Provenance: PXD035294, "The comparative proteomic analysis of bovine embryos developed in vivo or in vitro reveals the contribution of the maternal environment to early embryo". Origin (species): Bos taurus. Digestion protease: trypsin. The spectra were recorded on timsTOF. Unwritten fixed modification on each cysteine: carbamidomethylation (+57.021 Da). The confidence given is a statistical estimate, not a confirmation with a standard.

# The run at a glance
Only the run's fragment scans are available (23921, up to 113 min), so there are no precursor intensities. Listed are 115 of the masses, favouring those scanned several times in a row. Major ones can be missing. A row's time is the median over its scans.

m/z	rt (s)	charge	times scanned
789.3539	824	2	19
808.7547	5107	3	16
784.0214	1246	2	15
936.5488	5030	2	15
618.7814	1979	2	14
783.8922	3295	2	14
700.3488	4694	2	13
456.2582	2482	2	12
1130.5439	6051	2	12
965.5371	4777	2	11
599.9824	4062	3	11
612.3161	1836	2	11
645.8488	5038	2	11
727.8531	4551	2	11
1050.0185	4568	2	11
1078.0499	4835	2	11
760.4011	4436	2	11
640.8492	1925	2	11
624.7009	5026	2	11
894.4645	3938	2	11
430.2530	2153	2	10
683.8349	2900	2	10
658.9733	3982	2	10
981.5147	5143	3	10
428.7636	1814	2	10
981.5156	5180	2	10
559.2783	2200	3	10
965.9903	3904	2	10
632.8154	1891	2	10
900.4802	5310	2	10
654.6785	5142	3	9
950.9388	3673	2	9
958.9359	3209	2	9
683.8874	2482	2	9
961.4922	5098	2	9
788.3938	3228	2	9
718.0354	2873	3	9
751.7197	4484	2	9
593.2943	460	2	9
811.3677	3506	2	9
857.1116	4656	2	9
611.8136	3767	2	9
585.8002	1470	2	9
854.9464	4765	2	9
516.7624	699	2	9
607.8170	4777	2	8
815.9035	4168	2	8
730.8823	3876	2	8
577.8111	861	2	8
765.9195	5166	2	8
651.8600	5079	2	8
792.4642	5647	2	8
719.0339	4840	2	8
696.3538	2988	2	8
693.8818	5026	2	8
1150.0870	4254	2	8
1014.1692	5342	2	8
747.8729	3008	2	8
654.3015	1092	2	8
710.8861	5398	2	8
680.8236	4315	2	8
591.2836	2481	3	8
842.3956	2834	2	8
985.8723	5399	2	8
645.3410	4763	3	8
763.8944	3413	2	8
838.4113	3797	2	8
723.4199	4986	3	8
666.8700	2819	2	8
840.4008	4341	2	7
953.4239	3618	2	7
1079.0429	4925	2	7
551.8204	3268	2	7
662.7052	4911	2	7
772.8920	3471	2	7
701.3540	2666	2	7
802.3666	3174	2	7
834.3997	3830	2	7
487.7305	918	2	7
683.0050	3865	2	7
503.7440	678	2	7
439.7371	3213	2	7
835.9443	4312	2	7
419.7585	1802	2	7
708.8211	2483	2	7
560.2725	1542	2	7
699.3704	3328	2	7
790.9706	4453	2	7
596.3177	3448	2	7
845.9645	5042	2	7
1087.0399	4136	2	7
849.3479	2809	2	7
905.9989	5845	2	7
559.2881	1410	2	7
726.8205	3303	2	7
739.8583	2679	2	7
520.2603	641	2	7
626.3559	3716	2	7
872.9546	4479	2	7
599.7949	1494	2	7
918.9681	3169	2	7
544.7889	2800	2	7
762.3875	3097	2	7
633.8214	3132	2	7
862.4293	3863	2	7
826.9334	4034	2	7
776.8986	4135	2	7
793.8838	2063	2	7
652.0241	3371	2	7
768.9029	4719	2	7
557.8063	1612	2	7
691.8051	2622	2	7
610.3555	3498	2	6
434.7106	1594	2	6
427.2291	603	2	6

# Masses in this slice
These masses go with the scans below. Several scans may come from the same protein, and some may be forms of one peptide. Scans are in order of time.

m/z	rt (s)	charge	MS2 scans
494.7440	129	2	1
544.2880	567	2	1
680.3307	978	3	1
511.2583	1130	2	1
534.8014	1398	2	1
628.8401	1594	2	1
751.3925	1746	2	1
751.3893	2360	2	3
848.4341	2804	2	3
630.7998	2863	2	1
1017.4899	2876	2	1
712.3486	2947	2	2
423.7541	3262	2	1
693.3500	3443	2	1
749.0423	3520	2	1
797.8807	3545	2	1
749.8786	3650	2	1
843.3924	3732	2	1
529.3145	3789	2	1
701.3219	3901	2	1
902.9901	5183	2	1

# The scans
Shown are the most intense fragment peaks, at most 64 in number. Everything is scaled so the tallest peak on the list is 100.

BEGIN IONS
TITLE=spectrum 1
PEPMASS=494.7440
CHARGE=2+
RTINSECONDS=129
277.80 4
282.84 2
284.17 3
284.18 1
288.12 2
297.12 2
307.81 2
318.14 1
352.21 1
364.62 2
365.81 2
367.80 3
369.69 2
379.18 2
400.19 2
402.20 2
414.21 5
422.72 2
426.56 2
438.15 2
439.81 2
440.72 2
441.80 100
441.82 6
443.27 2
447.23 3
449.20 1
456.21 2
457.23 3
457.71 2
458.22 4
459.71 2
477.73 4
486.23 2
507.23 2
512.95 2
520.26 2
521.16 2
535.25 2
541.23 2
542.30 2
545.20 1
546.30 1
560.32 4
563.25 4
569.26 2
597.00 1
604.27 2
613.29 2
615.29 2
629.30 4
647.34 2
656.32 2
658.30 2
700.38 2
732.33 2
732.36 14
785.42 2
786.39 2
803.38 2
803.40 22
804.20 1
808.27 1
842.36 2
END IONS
Candidate: GQAGDLYHK (confidence 0.99)
Source protein: Lysosomal acid glucosylceramidase (GBA1, Q2KHZ8)
Peak identities:
y2 284.17
y3 447.23
y4 560.32
y6 732.36
y7 803.40
y7++ 402.20
b8 842.36
y7-NH3 786.39
y8-H2O++ 457.23
y8-NH3++ 457.71
b4-NH3 297.12
precursor-NH3++ 486.23
int. LYH 414.21
int. GDLY 449.20

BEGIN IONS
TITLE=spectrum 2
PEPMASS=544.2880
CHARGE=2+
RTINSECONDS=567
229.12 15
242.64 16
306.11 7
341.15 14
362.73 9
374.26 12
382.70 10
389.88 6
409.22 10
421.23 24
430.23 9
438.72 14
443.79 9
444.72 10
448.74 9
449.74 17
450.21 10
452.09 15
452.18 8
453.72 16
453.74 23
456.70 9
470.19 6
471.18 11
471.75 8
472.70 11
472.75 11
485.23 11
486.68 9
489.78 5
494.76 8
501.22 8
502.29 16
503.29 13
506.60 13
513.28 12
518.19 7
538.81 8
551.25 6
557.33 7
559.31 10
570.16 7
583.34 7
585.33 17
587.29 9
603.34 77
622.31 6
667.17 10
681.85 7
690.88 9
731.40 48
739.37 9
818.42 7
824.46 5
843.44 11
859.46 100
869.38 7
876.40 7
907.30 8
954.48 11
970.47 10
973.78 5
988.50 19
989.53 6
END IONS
Candidate: VEQQTEVVR (confidence 0.99)
Source protein: Anillin (ANLN, A0AAA9T689)
Peak identities:
y4 502.29
y5 603.34
y6 731.40
y7 859.46
y7++ 430.23
y8 988.50
y8++ 494.76
b2 229.12
b4 485.23
y5-H2O 585.33
y7-H2O++ 421.23
y8-H2O 970.47

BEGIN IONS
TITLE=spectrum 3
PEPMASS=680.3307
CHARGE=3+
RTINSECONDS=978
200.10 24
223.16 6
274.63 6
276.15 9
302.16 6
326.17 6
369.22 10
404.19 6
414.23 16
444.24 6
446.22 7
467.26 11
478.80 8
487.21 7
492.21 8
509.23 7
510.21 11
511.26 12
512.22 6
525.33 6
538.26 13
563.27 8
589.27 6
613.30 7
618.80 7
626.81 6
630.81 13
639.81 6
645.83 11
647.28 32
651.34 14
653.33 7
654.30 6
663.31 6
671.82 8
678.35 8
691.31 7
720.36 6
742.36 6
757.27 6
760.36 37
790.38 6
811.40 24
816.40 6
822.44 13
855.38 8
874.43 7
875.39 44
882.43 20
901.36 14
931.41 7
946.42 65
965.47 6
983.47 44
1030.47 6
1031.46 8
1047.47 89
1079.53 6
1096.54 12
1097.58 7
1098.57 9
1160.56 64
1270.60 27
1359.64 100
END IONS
Candidate: not identified
Several fragments fit a peptide of similar m/z: AQLTADLHSM(ox)EK (2+, m/z 680.33): b2 200.10, b4 414.23, y5 647.28, y6 760.36, y7 875.39, y8 946.42, y9 1047.47, y10 1160.56

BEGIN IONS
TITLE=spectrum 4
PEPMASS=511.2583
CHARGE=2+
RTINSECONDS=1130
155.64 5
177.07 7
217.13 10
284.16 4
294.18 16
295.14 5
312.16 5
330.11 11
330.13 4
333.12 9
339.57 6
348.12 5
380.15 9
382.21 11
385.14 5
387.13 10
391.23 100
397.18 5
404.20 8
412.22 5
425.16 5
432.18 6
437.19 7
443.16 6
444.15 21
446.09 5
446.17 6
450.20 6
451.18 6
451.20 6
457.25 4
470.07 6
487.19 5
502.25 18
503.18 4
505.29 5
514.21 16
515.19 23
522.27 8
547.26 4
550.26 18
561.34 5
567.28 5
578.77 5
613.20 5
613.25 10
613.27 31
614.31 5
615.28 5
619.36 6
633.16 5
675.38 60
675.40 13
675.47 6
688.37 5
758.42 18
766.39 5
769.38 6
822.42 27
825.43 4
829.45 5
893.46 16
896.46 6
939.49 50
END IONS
Candidate: QAM(ox)GGAVPFK (confidence 0.99)
Source protein: Phosphoserine phosphatase (PSPH, Q2KHU0)
Peak identities:
y2 294.18
y3 391.23
y5 561.34
y7 675.38
y8 822.42
y9 893.46
y8-CH4SO 758.42
y9-CH4SO 829.45
b3-NH3 330.11
b4-NH3 387.13
b5-CH4SO 397.18
b5-NH3 444.15
b6-H2O 514.21
b6-NH3 515.19
b7-H2O 613.27
precursor-H2O++ 502.25

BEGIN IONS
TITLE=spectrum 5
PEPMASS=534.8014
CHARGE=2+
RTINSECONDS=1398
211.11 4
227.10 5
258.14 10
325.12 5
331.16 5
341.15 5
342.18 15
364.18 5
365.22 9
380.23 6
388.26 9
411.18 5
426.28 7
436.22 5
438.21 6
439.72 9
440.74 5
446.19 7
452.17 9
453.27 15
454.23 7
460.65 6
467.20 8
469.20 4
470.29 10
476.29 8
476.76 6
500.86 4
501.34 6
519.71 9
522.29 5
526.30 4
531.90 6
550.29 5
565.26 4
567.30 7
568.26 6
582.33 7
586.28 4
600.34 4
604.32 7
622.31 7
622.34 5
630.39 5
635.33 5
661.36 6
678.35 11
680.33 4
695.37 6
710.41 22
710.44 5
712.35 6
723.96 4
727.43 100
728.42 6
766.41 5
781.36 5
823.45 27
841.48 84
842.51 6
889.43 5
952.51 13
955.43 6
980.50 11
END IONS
Candidate: VQNPELLQK (confidence 0.99)
Source protein: Anillin (ANLN, A0AAA9T689)
Peak identities:
y3 388.26
y4 501.34
y5 630.39
y6 727.43
y7 841.48
b3 342.18
b5 568.26
y2-NH3 258.14
y6-NH3 710.41
y8-NH3 952.51
y8-NH3++ 476.76
b2-NH3 211.11
precursor-NH3++ 526.30
int. PE 227.10
int. PELL 453.27
int. NPEL 454.23
int. QNPE 469.20

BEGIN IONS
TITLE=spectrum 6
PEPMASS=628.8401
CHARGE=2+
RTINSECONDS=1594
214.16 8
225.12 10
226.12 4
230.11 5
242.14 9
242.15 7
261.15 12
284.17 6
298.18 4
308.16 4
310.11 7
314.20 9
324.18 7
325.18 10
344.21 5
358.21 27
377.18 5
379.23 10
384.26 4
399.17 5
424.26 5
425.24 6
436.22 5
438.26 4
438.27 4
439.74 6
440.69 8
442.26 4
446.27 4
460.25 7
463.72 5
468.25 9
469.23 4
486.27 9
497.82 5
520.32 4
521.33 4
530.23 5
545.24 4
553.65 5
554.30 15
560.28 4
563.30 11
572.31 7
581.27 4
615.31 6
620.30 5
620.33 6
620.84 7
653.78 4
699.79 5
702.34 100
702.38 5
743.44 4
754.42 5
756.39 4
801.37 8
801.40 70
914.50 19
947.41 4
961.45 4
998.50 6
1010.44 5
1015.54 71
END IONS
Candidate: LQTLVSEQPNK (confidence 0.99)
Source protein: Kinectin 1 (KTN1, A0AAA9SFW6)
Peak identities:
y2 261.15
y3 358.21
y4 486.27
y5 615.31
y5++ 308.16
y6 702.34
y7 801.40
y8 914.50
y9 1015.54
y10++ 572.31
b2 242.15
y4-H2O 468.25
y4-NH3 469.23
y9-NH3 998.50
y10-H2O++ 563.30
b2-NH3 225.12
b3-H2O 325.18
b4-H2O 438.27
a2 214.16
precursor-NH3++ 620.33
int. QP 226.12
int. QT 230.11
int. TLV 314.20
int. QTLV 442.26

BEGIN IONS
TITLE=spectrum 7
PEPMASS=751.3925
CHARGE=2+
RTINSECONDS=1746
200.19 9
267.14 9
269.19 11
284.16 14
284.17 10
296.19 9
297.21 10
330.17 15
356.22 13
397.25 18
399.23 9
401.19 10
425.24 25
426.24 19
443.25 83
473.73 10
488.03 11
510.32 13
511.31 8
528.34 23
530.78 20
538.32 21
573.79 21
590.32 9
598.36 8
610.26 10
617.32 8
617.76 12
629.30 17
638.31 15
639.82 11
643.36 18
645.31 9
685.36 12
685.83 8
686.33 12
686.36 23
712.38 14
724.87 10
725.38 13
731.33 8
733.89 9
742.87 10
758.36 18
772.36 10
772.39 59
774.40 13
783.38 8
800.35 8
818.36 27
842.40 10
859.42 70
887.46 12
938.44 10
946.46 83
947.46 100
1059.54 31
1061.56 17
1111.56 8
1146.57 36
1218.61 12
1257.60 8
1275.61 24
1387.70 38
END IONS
Candidate: LLESISSSSSNIHK (confidence 0.99)
Source protein: Protein maelstrom homolog (MAEL, Q32KV2)
Peak identities:
y2 284.17
y3 397.25
y6 685.36
y7 772.39
y8 859.42
y9 946.46
y9++ 473.73
y10 1059.54
y11 1146.57
y11++ 573.79
y12 1275.61
y12++ 638.31
b3 356.22
b4 443.25
b6 643.36
b12 1218.61
y2-NH3 267.14
y8-NH3 842.40
y12-H2O 1257.60
y12-H2O++ 629.30
y13-NH3++ 686.33
b4-H2O 425.24
b5-H2O 538.32
b7-H2O 712.38
precursor-NH3++ 742.87
y9 M+1 947.46

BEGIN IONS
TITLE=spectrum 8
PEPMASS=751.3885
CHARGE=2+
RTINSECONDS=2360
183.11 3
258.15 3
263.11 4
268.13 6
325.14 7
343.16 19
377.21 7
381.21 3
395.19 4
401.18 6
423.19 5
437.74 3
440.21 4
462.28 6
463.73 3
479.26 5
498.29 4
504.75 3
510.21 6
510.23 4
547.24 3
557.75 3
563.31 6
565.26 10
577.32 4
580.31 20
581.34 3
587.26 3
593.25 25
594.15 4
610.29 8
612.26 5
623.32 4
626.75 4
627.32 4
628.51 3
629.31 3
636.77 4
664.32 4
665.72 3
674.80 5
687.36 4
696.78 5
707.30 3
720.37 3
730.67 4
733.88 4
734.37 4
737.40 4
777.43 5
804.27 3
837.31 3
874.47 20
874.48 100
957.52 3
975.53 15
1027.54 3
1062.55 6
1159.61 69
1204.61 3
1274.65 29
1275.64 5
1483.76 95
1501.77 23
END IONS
Candidate: QVDPSTPSLTVTEK (confidence 0.99)
Source protein: Anillin (ANLN, A0AAA9T689)
Peak identities:
y3 377.21
y5 577.32
y7 777.43
y8 874.48
y8++ 437.74
y9 975.53
y11 1159.61
y11++ 580.31
y12 1274.65
y13++ 687.36
b3 343.16
b4 440.21
y2-H2O 258.15
y9-H2O 957.52
y9-H2O++ 479.26
y12-NH3++ 629.31
b3-H2O 325.14
b4-NH3 423.19
b5-NH3 510.21
b6-H2O 610.29
precursor 1501.77
int. PSLTV 498.29

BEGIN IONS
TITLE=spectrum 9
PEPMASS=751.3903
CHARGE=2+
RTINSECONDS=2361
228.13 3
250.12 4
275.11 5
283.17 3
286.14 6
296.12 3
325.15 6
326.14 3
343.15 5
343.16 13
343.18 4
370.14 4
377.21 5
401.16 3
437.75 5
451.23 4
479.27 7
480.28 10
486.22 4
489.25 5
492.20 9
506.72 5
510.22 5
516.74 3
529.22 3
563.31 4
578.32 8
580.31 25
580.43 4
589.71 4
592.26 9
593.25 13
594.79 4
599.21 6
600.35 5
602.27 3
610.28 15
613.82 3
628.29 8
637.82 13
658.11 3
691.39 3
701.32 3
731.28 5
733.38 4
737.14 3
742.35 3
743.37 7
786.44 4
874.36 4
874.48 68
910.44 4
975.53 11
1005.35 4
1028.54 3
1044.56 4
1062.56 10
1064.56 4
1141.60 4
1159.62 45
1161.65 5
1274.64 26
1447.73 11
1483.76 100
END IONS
Same precursor as scan 8 and at about the same time. Recurring here: scan 8's b3, y8, y8++, y9, y11, y11++ and y12.
Candidate: QVDPSTPSLTVTEK (confidence 0.90)
Source protein: Anillin (ANLN, A0AAA9T689)
Peak identities:
y8 874.48
y8++ 437.75
y9 975.53
y10 1062.56
y11 1159.62
y11++ 580.31
y12 1274.64
y12++ 637.82
b2 228.13
b3 343.16
b6 628.29
y9-H2O++ 479.27
y10-H2O 1044.56
y11-H2O 1141.60
b3-H2O 325.15
b5-NH3 510.22
b6-H2O 610.28
int. PST 286.14

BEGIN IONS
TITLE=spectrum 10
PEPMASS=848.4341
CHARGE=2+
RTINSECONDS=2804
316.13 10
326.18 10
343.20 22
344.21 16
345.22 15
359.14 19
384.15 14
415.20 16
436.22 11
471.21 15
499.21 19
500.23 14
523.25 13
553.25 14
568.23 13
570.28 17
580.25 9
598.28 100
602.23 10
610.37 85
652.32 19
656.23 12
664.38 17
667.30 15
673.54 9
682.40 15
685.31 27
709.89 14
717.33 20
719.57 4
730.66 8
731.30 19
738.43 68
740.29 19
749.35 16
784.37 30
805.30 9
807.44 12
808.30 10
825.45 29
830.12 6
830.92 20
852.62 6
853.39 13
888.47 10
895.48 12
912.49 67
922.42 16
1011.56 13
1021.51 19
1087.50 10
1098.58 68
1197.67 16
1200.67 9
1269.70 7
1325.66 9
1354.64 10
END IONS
Candidate: GSDPAAVSVSSGAPGLPAR (confidence 0.90)
Source protein: Chromatin remodeling regulator CECR2 (CECR2, F1MRJ9)
Peak identities:
y3 343.20
y6 610.37
y8 738.43
y9 825.45
y10 912.49
y11 1011.56
y12 1098.58
y13 1197.67
b6 499.21
b7 598.28
b8 685.31
b9 784.37
y3-NH3 326.18
y7-NH3 664.38
y9-H2O 807.44
y10-NH3 895.48
y16-H2O++ 709.89
b8-H2O 667.30
b10-H2O 853.39
a6 471.21
a7 570.28

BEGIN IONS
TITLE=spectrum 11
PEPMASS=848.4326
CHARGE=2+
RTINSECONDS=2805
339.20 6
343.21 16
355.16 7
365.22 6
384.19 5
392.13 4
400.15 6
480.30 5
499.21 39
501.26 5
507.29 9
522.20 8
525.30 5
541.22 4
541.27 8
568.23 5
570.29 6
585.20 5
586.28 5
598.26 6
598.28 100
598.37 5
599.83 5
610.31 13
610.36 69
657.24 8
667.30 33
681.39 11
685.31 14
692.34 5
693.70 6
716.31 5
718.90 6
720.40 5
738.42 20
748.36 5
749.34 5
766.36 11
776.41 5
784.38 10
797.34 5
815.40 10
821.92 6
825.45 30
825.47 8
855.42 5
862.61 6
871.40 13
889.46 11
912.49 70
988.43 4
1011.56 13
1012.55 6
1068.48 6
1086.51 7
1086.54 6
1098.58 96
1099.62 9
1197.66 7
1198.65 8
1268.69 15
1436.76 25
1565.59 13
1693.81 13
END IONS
Same precursor as scan 10 and at about the same time. The peaks in common include that scan's y3, y6, y8, y9, y10, y11, y12 and y13.
Candidate: GSDPAAVSVSSGAPGLPAR (confidence 0.99)
Source protein: Chromatin remodeling regulator CECR2 (CECR2, F1MRJ9)
Peak identities:
y3 343.21
y6 610.36
y7 681.39
y8 738.42
y9 825.45
y10 912.49
y11 1011.56
y12 1098.58
y13 1197.66
y14 1268.69
y16++ 718.90
y17++ 776.41
b6 499.21
b7 598.28
b8 685.31
b9 784.38
b10 871.40
b13 1086.51
b8-H2O 667.30
b9-H2O 766.36
b13-H2O 1068.48
a7 570.29
int. DPAA 355.16
int. PAAVSV 525.30
y13 M+1 1198.65

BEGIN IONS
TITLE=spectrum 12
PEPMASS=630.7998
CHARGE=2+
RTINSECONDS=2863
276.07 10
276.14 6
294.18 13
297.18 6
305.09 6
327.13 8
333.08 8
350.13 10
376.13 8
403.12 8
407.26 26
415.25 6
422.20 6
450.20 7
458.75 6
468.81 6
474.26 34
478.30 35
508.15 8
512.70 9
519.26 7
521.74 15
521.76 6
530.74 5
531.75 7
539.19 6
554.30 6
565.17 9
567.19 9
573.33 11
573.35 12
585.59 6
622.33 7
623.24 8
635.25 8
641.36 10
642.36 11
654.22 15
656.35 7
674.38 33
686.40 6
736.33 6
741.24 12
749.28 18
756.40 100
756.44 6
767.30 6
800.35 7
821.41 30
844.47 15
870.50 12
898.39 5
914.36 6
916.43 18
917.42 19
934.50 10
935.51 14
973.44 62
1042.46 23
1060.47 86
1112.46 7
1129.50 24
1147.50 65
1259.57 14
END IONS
Candidate: LSSGCDYALFK (confidence 0.99)
Source protein: Eukaryotic translation initiation factor 4E family member 1B (EIF4E1B, F1N030)
Peak identities:
y2 294.18
y3 407.26
y4 478.30
y5 641.36
y6 756.40
y7 916.43
y8 973.44
y9 1060.47
y9++ 530.74
y10 1147.50
y7-NH3++ 450.20
y9-H2O 1042.46
y9-H2O++ 521.74
y10-H2O 1129.50
int. CD 276.07
int. SGC 305.09
int. DYA 350.13

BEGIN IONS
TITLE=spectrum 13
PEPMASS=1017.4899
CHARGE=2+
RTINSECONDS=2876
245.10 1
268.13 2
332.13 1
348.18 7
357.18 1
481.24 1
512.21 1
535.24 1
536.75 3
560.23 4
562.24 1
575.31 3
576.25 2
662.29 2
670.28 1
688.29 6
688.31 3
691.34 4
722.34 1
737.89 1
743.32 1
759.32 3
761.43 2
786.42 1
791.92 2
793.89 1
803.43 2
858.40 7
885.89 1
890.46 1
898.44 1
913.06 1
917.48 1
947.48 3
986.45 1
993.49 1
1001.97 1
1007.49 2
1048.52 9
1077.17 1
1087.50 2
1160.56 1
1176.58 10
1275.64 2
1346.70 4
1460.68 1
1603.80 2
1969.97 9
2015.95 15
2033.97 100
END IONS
Candidate: SPM(ox)VEQAVQTGSLDNLNSK (confidence 0.99)
Source protein: LSM family member 14B (LSM14B, E1BEY9)
Peak identities:
y3 348.18
y5 575.31
y7 803.43
y8 890.46
y9 947.48
y10 1048.52
y11 1176.58
y12 1275.64
y13 1346.70
y14++ 737.89
y15 1603.80
b3 332.13
b5 560.23
b6 688.29
b7 759.32
b8 858.40
b9 986.45
b10 1087.50
y15-NH3++ 793.89
b3-CH4SO 268.13
b6-H2O 670.28
precursor 2033.97

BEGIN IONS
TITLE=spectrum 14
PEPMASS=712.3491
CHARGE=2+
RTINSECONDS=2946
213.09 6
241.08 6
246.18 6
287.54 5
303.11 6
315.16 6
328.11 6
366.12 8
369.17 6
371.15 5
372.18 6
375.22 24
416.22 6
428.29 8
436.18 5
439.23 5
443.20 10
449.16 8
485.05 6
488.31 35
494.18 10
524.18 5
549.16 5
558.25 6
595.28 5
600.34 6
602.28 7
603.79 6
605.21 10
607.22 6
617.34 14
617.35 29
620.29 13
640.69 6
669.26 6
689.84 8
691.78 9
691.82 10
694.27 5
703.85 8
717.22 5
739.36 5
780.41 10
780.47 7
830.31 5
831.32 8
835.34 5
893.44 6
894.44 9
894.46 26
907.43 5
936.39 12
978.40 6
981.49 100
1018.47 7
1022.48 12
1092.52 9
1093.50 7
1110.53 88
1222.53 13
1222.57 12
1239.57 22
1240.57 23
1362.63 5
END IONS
Candidate: ALEESNYELEVK (confidence 0.99)
Source protein: Keratin, type I cytoskeletal 10 (KRT10, P06394) (or a close relative)
Peak identities:
y2 246.18
y3 375.22
y4 488.31
y5 617.35
y6 780.41
y7 894.46
y8 981.49
y9 1110.53
y10 1239.57
y10++ 620.29
b8 936.39
y7-NH3++ 439.23
y9-H2O 1092.52
y9-NH3 1093.50
y10-NH3 1222.53
precursor-NH3++ 703.85
int. LEE 372.18
int. ESNY 494.18
y10 M+1 1240.57

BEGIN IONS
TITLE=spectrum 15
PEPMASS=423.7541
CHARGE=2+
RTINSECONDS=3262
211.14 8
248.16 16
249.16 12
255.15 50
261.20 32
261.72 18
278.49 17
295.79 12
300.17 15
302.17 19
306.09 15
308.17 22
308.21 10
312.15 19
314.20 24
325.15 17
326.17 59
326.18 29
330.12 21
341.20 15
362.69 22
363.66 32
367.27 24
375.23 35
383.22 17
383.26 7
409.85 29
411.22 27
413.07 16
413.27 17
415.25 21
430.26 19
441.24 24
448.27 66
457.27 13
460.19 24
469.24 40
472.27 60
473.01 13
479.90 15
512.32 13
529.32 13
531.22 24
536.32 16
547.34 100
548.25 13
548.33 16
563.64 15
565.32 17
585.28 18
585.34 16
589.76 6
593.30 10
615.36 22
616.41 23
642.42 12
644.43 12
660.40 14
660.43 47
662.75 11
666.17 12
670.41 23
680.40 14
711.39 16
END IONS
Candidate: WLVSLTK (confidence 0.95)
Source protein: Eukaryotic translation initiation factor 4E family member 1B (EIF4E1B, F1N030)
Peak identities:
y4 448.27
y5 547.34
y6 660.43
b2 300.17
y6-H2O 642.42
int. SLT 302.17

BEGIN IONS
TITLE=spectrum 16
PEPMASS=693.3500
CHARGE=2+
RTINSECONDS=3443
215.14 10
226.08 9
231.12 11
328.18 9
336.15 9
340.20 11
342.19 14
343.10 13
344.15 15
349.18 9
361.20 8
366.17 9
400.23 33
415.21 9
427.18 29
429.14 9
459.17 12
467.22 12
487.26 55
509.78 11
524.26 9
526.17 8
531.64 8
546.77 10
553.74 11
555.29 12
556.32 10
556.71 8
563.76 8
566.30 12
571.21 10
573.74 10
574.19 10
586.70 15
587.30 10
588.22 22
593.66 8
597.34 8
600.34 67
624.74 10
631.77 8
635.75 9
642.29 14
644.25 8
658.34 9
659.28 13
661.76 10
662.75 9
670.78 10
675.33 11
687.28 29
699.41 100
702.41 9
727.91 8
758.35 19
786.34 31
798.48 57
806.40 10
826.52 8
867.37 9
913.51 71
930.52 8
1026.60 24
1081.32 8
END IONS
Candidate: EDDLDVVLSPQR (confidence 0.99)
Source protein: Eukaryotic translation initiation factor 4E nuclear import factor 1 (EIF4ENIF1, E1BG99)
Peak identities:
y3 400.23
y4 487.26
y5 600.34
y6 699.41
y7 798.48
y8 913.51
y9 1026.60
b5 588.22
b6 687.28
b7 786.34
a6 659.28
a7 758.35
int. LDV 328.18
int. DDLD 459.17

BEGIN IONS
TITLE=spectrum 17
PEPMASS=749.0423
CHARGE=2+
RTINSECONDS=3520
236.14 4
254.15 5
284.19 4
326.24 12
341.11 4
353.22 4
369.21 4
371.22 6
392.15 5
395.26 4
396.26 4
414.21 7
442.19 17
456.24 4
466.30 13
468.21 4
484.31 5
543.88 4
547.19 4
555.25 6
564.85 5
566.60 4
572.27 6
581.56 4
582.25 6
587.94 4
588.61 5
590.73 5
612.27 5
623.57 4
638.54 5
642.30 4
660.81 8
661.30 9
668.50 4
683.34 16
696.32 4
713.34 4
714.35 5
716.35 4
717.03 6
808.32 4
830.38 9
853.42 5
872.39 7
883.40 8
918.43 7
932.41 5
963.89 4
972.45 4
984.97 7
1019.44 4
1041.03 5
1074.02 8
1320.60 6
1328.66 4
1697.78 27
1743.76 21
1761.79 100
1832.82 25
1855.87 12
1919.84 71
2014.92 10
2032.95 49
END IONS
Candidate: no reliable match

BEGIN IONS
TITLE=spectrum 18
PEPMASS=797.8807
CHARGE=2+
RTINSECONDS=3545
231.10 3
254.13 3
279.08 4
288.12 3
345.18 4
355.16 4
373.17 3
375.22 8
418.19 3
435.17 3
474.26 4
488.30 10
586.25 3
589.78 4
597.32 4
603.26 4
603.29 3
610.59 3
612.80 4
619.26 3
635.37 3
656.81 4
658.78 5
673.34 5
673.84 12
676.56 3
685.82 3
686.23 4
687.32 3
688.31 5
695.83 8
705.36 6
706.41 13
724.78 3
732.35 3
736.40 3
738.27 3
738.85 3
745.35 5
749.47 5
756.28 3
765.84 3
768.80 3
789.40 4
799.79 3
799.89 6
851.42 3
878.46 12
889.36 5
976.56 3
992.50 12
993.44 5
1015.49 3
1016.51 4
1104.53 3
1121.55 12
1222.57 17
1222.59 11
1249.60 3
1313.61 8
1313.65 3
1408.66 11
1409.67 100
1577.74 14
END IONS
Candidate: SVGETENGDAFLDLK (confidence 0.99)
Source protein: Eukaryotic translation initiation factor 4E nuclear import factor 1 (EIF4ENIF1, E1BG99)
Peak identities:
y3 375.22
y4 488.30
y5 635.37
y6 706.41
y8 878.46
y9 992.50
y10 1121.55
y11 1222.59
y13 1408.66
b4 373.17
b6 603.26
b9 889.36
y10-NH3 1104.53
y11-NH3++ 603.29
y13-H2O++ 695.83
y14-H2O++ 745.35
b4-H2O 355.16
a4 345.18

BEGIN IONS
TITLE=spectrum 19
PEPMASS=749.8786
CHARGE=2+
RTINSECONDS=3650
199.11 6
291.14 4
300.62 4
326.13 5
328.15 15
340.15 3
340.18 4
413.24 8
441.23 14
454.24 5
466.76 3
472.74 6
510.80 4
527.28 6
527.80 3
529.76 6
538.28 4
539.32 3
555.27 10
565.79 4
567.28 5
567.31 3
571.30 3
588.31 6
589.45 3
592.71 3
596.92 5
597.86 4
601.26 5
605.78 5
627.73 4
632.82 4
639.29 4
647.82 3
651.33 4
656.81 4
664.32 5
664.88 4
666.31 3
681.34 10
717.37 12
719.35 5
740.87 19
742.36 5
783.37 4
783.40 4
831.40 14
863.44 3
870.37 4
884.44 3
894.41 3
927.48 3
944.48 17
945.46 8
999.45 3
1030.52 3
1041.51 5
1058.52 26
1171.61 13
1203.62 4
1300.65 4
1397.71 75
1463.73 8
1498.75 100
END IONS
Candidate: TPQLDTEAAAGPTAR (confidence 0.60)
Source protein: GATA binding protein 6 (GATA6, F1N1M2), if the peptide is right
Peak identities:
y10 944.48
y10++ 472.74
y13 1300.65
y14 1397.71
b2 199.11
b5 555.27
y11-H2O 1041.51
b6-NH3 639.29
precursor-H2O++ 740.87
precursor 1498.75

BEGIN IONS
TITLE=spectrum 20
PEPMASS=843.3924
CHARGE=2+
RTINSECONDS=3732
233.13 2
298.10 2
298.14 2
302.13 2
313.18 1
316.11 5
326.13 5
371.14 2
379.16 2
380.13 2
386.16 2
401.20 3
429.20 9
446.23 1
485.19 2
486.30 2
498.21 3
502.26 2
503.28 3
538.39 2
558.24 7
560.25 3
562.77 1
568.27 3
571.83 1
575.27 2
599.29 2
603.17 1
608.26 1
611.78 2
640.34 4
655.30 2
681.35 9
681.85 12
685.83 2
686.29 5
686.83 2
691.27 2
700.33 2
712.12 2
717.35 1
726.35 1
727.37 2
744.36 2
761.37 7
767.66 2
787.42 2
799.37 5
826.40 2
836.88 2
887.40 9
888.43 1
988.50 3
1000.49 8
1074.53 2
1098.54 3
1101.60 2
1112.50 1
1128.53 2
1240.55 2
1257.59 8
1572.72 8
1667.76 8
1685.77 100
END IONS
Candidate: (ac)-ASDLEQLCSHINEK (confidence 0.99)
Source protein: SKA complex subunit 1 (SKA1, Q0V7M7)
Peak identities:
y4 503.28
y5 640.34
y6 727.37
y7 887.40
y8 1000.49
y9 1128.53
y10 1257.59
y11++ 685.83
y13 1572.72
b3 316.11
b4 429.20
b5 558.24
b6 686.29
b7 799.37
y10-NH3 1240.55
b3-H2O 298.10
a4 401.20
precursor 1685.77
int. LCSH 498.21

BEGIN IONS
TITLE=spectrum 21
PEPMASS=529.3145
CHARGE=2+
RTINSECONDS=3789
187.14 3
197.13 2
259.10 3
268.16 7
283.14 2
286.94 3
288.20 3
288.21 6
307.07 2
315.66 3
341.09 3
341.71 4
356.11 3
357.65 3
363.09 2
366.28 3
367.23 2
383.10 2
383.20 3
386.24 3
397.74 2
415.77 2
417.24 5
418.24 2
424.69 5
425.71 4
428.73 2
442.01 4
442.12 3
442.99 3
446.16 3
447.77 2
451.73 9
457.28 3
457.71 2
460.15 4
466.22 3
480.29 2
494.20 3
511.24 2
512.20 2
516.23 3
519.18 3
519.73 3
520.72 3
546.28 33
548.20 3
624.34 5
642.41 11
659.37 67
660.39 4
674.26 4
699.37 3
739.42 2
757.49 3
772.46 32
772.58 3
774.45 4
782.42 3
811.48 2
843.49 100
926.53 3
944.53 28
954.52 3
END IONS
Candidate: LTAILEELR (confidence 0.99)
Source protein: Transmembrane and coiled-coil domain family 3 (TMCC3, F1N546)
Peak identities:
y2 288.21
y3 417.24
y4 546.28
y5 659.37
y6 772.46
y7 843.49
y8 944.53
y8-H2O 926.53
b2-H2O 197.13
a2 187.14

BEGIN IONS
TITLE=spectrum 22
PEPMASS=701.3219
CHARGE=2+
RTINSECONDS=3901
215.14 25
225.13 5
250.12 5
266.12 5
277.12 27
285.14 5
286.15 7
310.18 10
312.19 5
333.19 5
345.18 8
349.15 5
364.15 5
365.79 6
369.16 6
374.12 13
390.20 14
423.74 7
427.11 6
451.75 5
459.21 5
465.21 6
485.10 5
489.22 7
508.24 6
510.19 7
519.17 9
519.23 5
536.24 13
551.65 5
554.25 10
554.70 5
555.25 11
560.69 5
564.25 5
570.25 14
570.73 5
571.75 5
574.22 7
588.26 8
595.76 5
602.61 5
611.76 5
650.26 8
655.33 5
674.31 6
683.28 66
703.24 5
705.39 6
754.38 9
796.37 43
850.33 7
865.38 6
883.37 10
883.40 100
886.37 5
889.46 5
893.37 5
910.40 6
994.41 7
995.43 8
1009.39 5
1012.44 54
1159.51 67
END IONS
Candidate: ELFESLEEDYK (confidence 0.99)
Source protein: SKA complex subunit 1 (SKA1, Q0V7M7)
Peak identities:
y2 310.18
y4 554.25
y5 683.28
y6 796.37
y7 883.40
y8 1012.44
y9 1159.51
b3 390.20
y4-H2O 536.24
y7-H2O 865.38
y8-NH3 995.43
y9-NH3++ 571.75
b2-H2O 225.13
b5-H2O 588.26
a2 215.14
int. FE 277.12
int. FES 364.15
int. ESLE 459.21

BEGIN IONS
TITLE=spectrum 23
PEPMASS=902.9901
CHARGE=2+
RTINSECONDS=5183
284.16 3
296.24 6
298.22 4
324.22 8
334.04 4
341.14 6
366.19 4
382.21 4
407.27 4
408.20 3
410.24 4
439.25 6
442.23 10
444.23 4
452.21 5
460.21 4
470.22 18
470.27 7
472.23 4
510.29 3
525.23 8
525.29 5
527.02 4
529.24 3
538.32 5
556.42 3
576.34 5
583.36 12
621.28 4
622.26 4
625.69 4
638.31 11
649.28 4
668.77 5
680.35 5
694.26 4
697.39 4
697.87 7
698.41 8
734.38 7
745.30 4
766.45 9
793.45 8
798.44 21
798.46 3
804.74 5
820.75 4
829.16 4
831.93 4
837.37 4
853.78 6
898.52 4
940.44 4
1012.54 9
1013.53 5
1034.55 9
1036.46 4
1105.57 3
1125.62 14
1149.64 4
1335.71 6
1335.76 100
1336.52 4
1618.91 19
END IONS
Candidate: DASPVPLLDVTNLPTPR (confidence 0.99)
Source protein: Exocyst complex component Sec8 (EXOC4, A6QLD1)
Peak identities:
y4 470.27
y5 583.36
y6 697.39
y7 798.44
y9 1012.54
y10 1125.62
y12 1335.76
y14++ 766.45
y15 1618.91
b5 470.22
b7 680.35
b8 793.45
b13 1335.71
b5-H2O 452.21
a5 442.23
int. SPV 284.16
int. PLLD 439.25
int. PLLDV 538.32

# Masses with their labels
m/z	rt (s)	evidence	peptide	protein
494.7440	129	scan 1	GQAGDLYHK	GBA1
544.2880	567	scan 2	VEQQTEVVR	ANLN
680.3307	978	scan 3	no label	-
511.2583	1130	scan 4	QAM(ox)GGAVPFK	PSPH
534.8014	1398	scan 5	VQNPELLQK	ANLN
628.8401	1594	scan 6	LQTLVSEQPNK	KTN1
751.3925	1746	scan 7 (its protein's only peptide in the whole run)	LLESISSSSSNIHK	MAEL (rests on one peptide)
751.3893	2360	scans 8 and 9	QVDPSTPSLTVTEK	ANLN
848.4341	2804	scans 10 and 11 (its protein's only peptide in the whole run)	GSDPAAVSVSSGAPGLPAR	CECR2 (rests on one peptide)
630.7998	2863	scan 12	LSSGCDYALFK	EIF4E1B
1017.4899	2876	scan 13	SPM(ox)VEQAVQTGSLDNLNSK	LSM14B
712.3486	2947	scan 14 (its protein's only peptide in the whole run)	ALEESNYELEVK	KRT10 (or a close relative) (rests on one peptide)
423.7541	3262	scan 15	WLVSLTK	EIF4E1B
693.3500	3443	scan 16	EDDLDVVLSPQR	EIF4ENIF1
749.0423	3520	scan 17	no label	-
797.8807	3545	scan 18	SVGETENGDAFLDLK	EIF4ENIF1
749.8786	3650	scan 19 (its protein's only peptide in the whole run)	TPQLDTEAAAGPTAR (uncertain)	GATA6, if the peptide is right (rests on one peptide)
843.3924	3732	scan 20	(ac)-ASDLEQLCSHINEK	SKA1
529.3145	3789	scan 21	LTAILEELR	TMCC3
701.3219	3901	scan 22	ELFESLEEDYK	SKA1
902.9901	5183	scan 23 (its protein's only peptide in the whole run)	DASPVPLLDVTNLPTPR	EXOC4 (rests on one peptide)

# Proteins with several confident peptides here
- Scans 2, 5, 8 and 9: 3 peptides of Anillin (ANLN, A0AAA9T689). These scans cover residues 318-326, 484-497 and 546-554 of its 1148 residues.
- Scans 12 and 15: 2 peptides of Eukaryotic translation initiation factor 4E family member 1B (EIF4E1B, F1N030). These scans cover residues 110-120 and 138-144 of its 234 residues.
- Scans 16 and 18: 2 peptides of Eukaryotic translation initiation factor 4E nuclear import factor 1 (EIF4ENIF1, E1BG99). These scans cover residues 21-35 and 123-134 of its 1002 residues.
- Scans 20 and 22: 2 peptides of SKA complex subunit 1 (SKA1, Q0V7M7). These scans cover residues 2-15 and 71-81 of its 254 residues.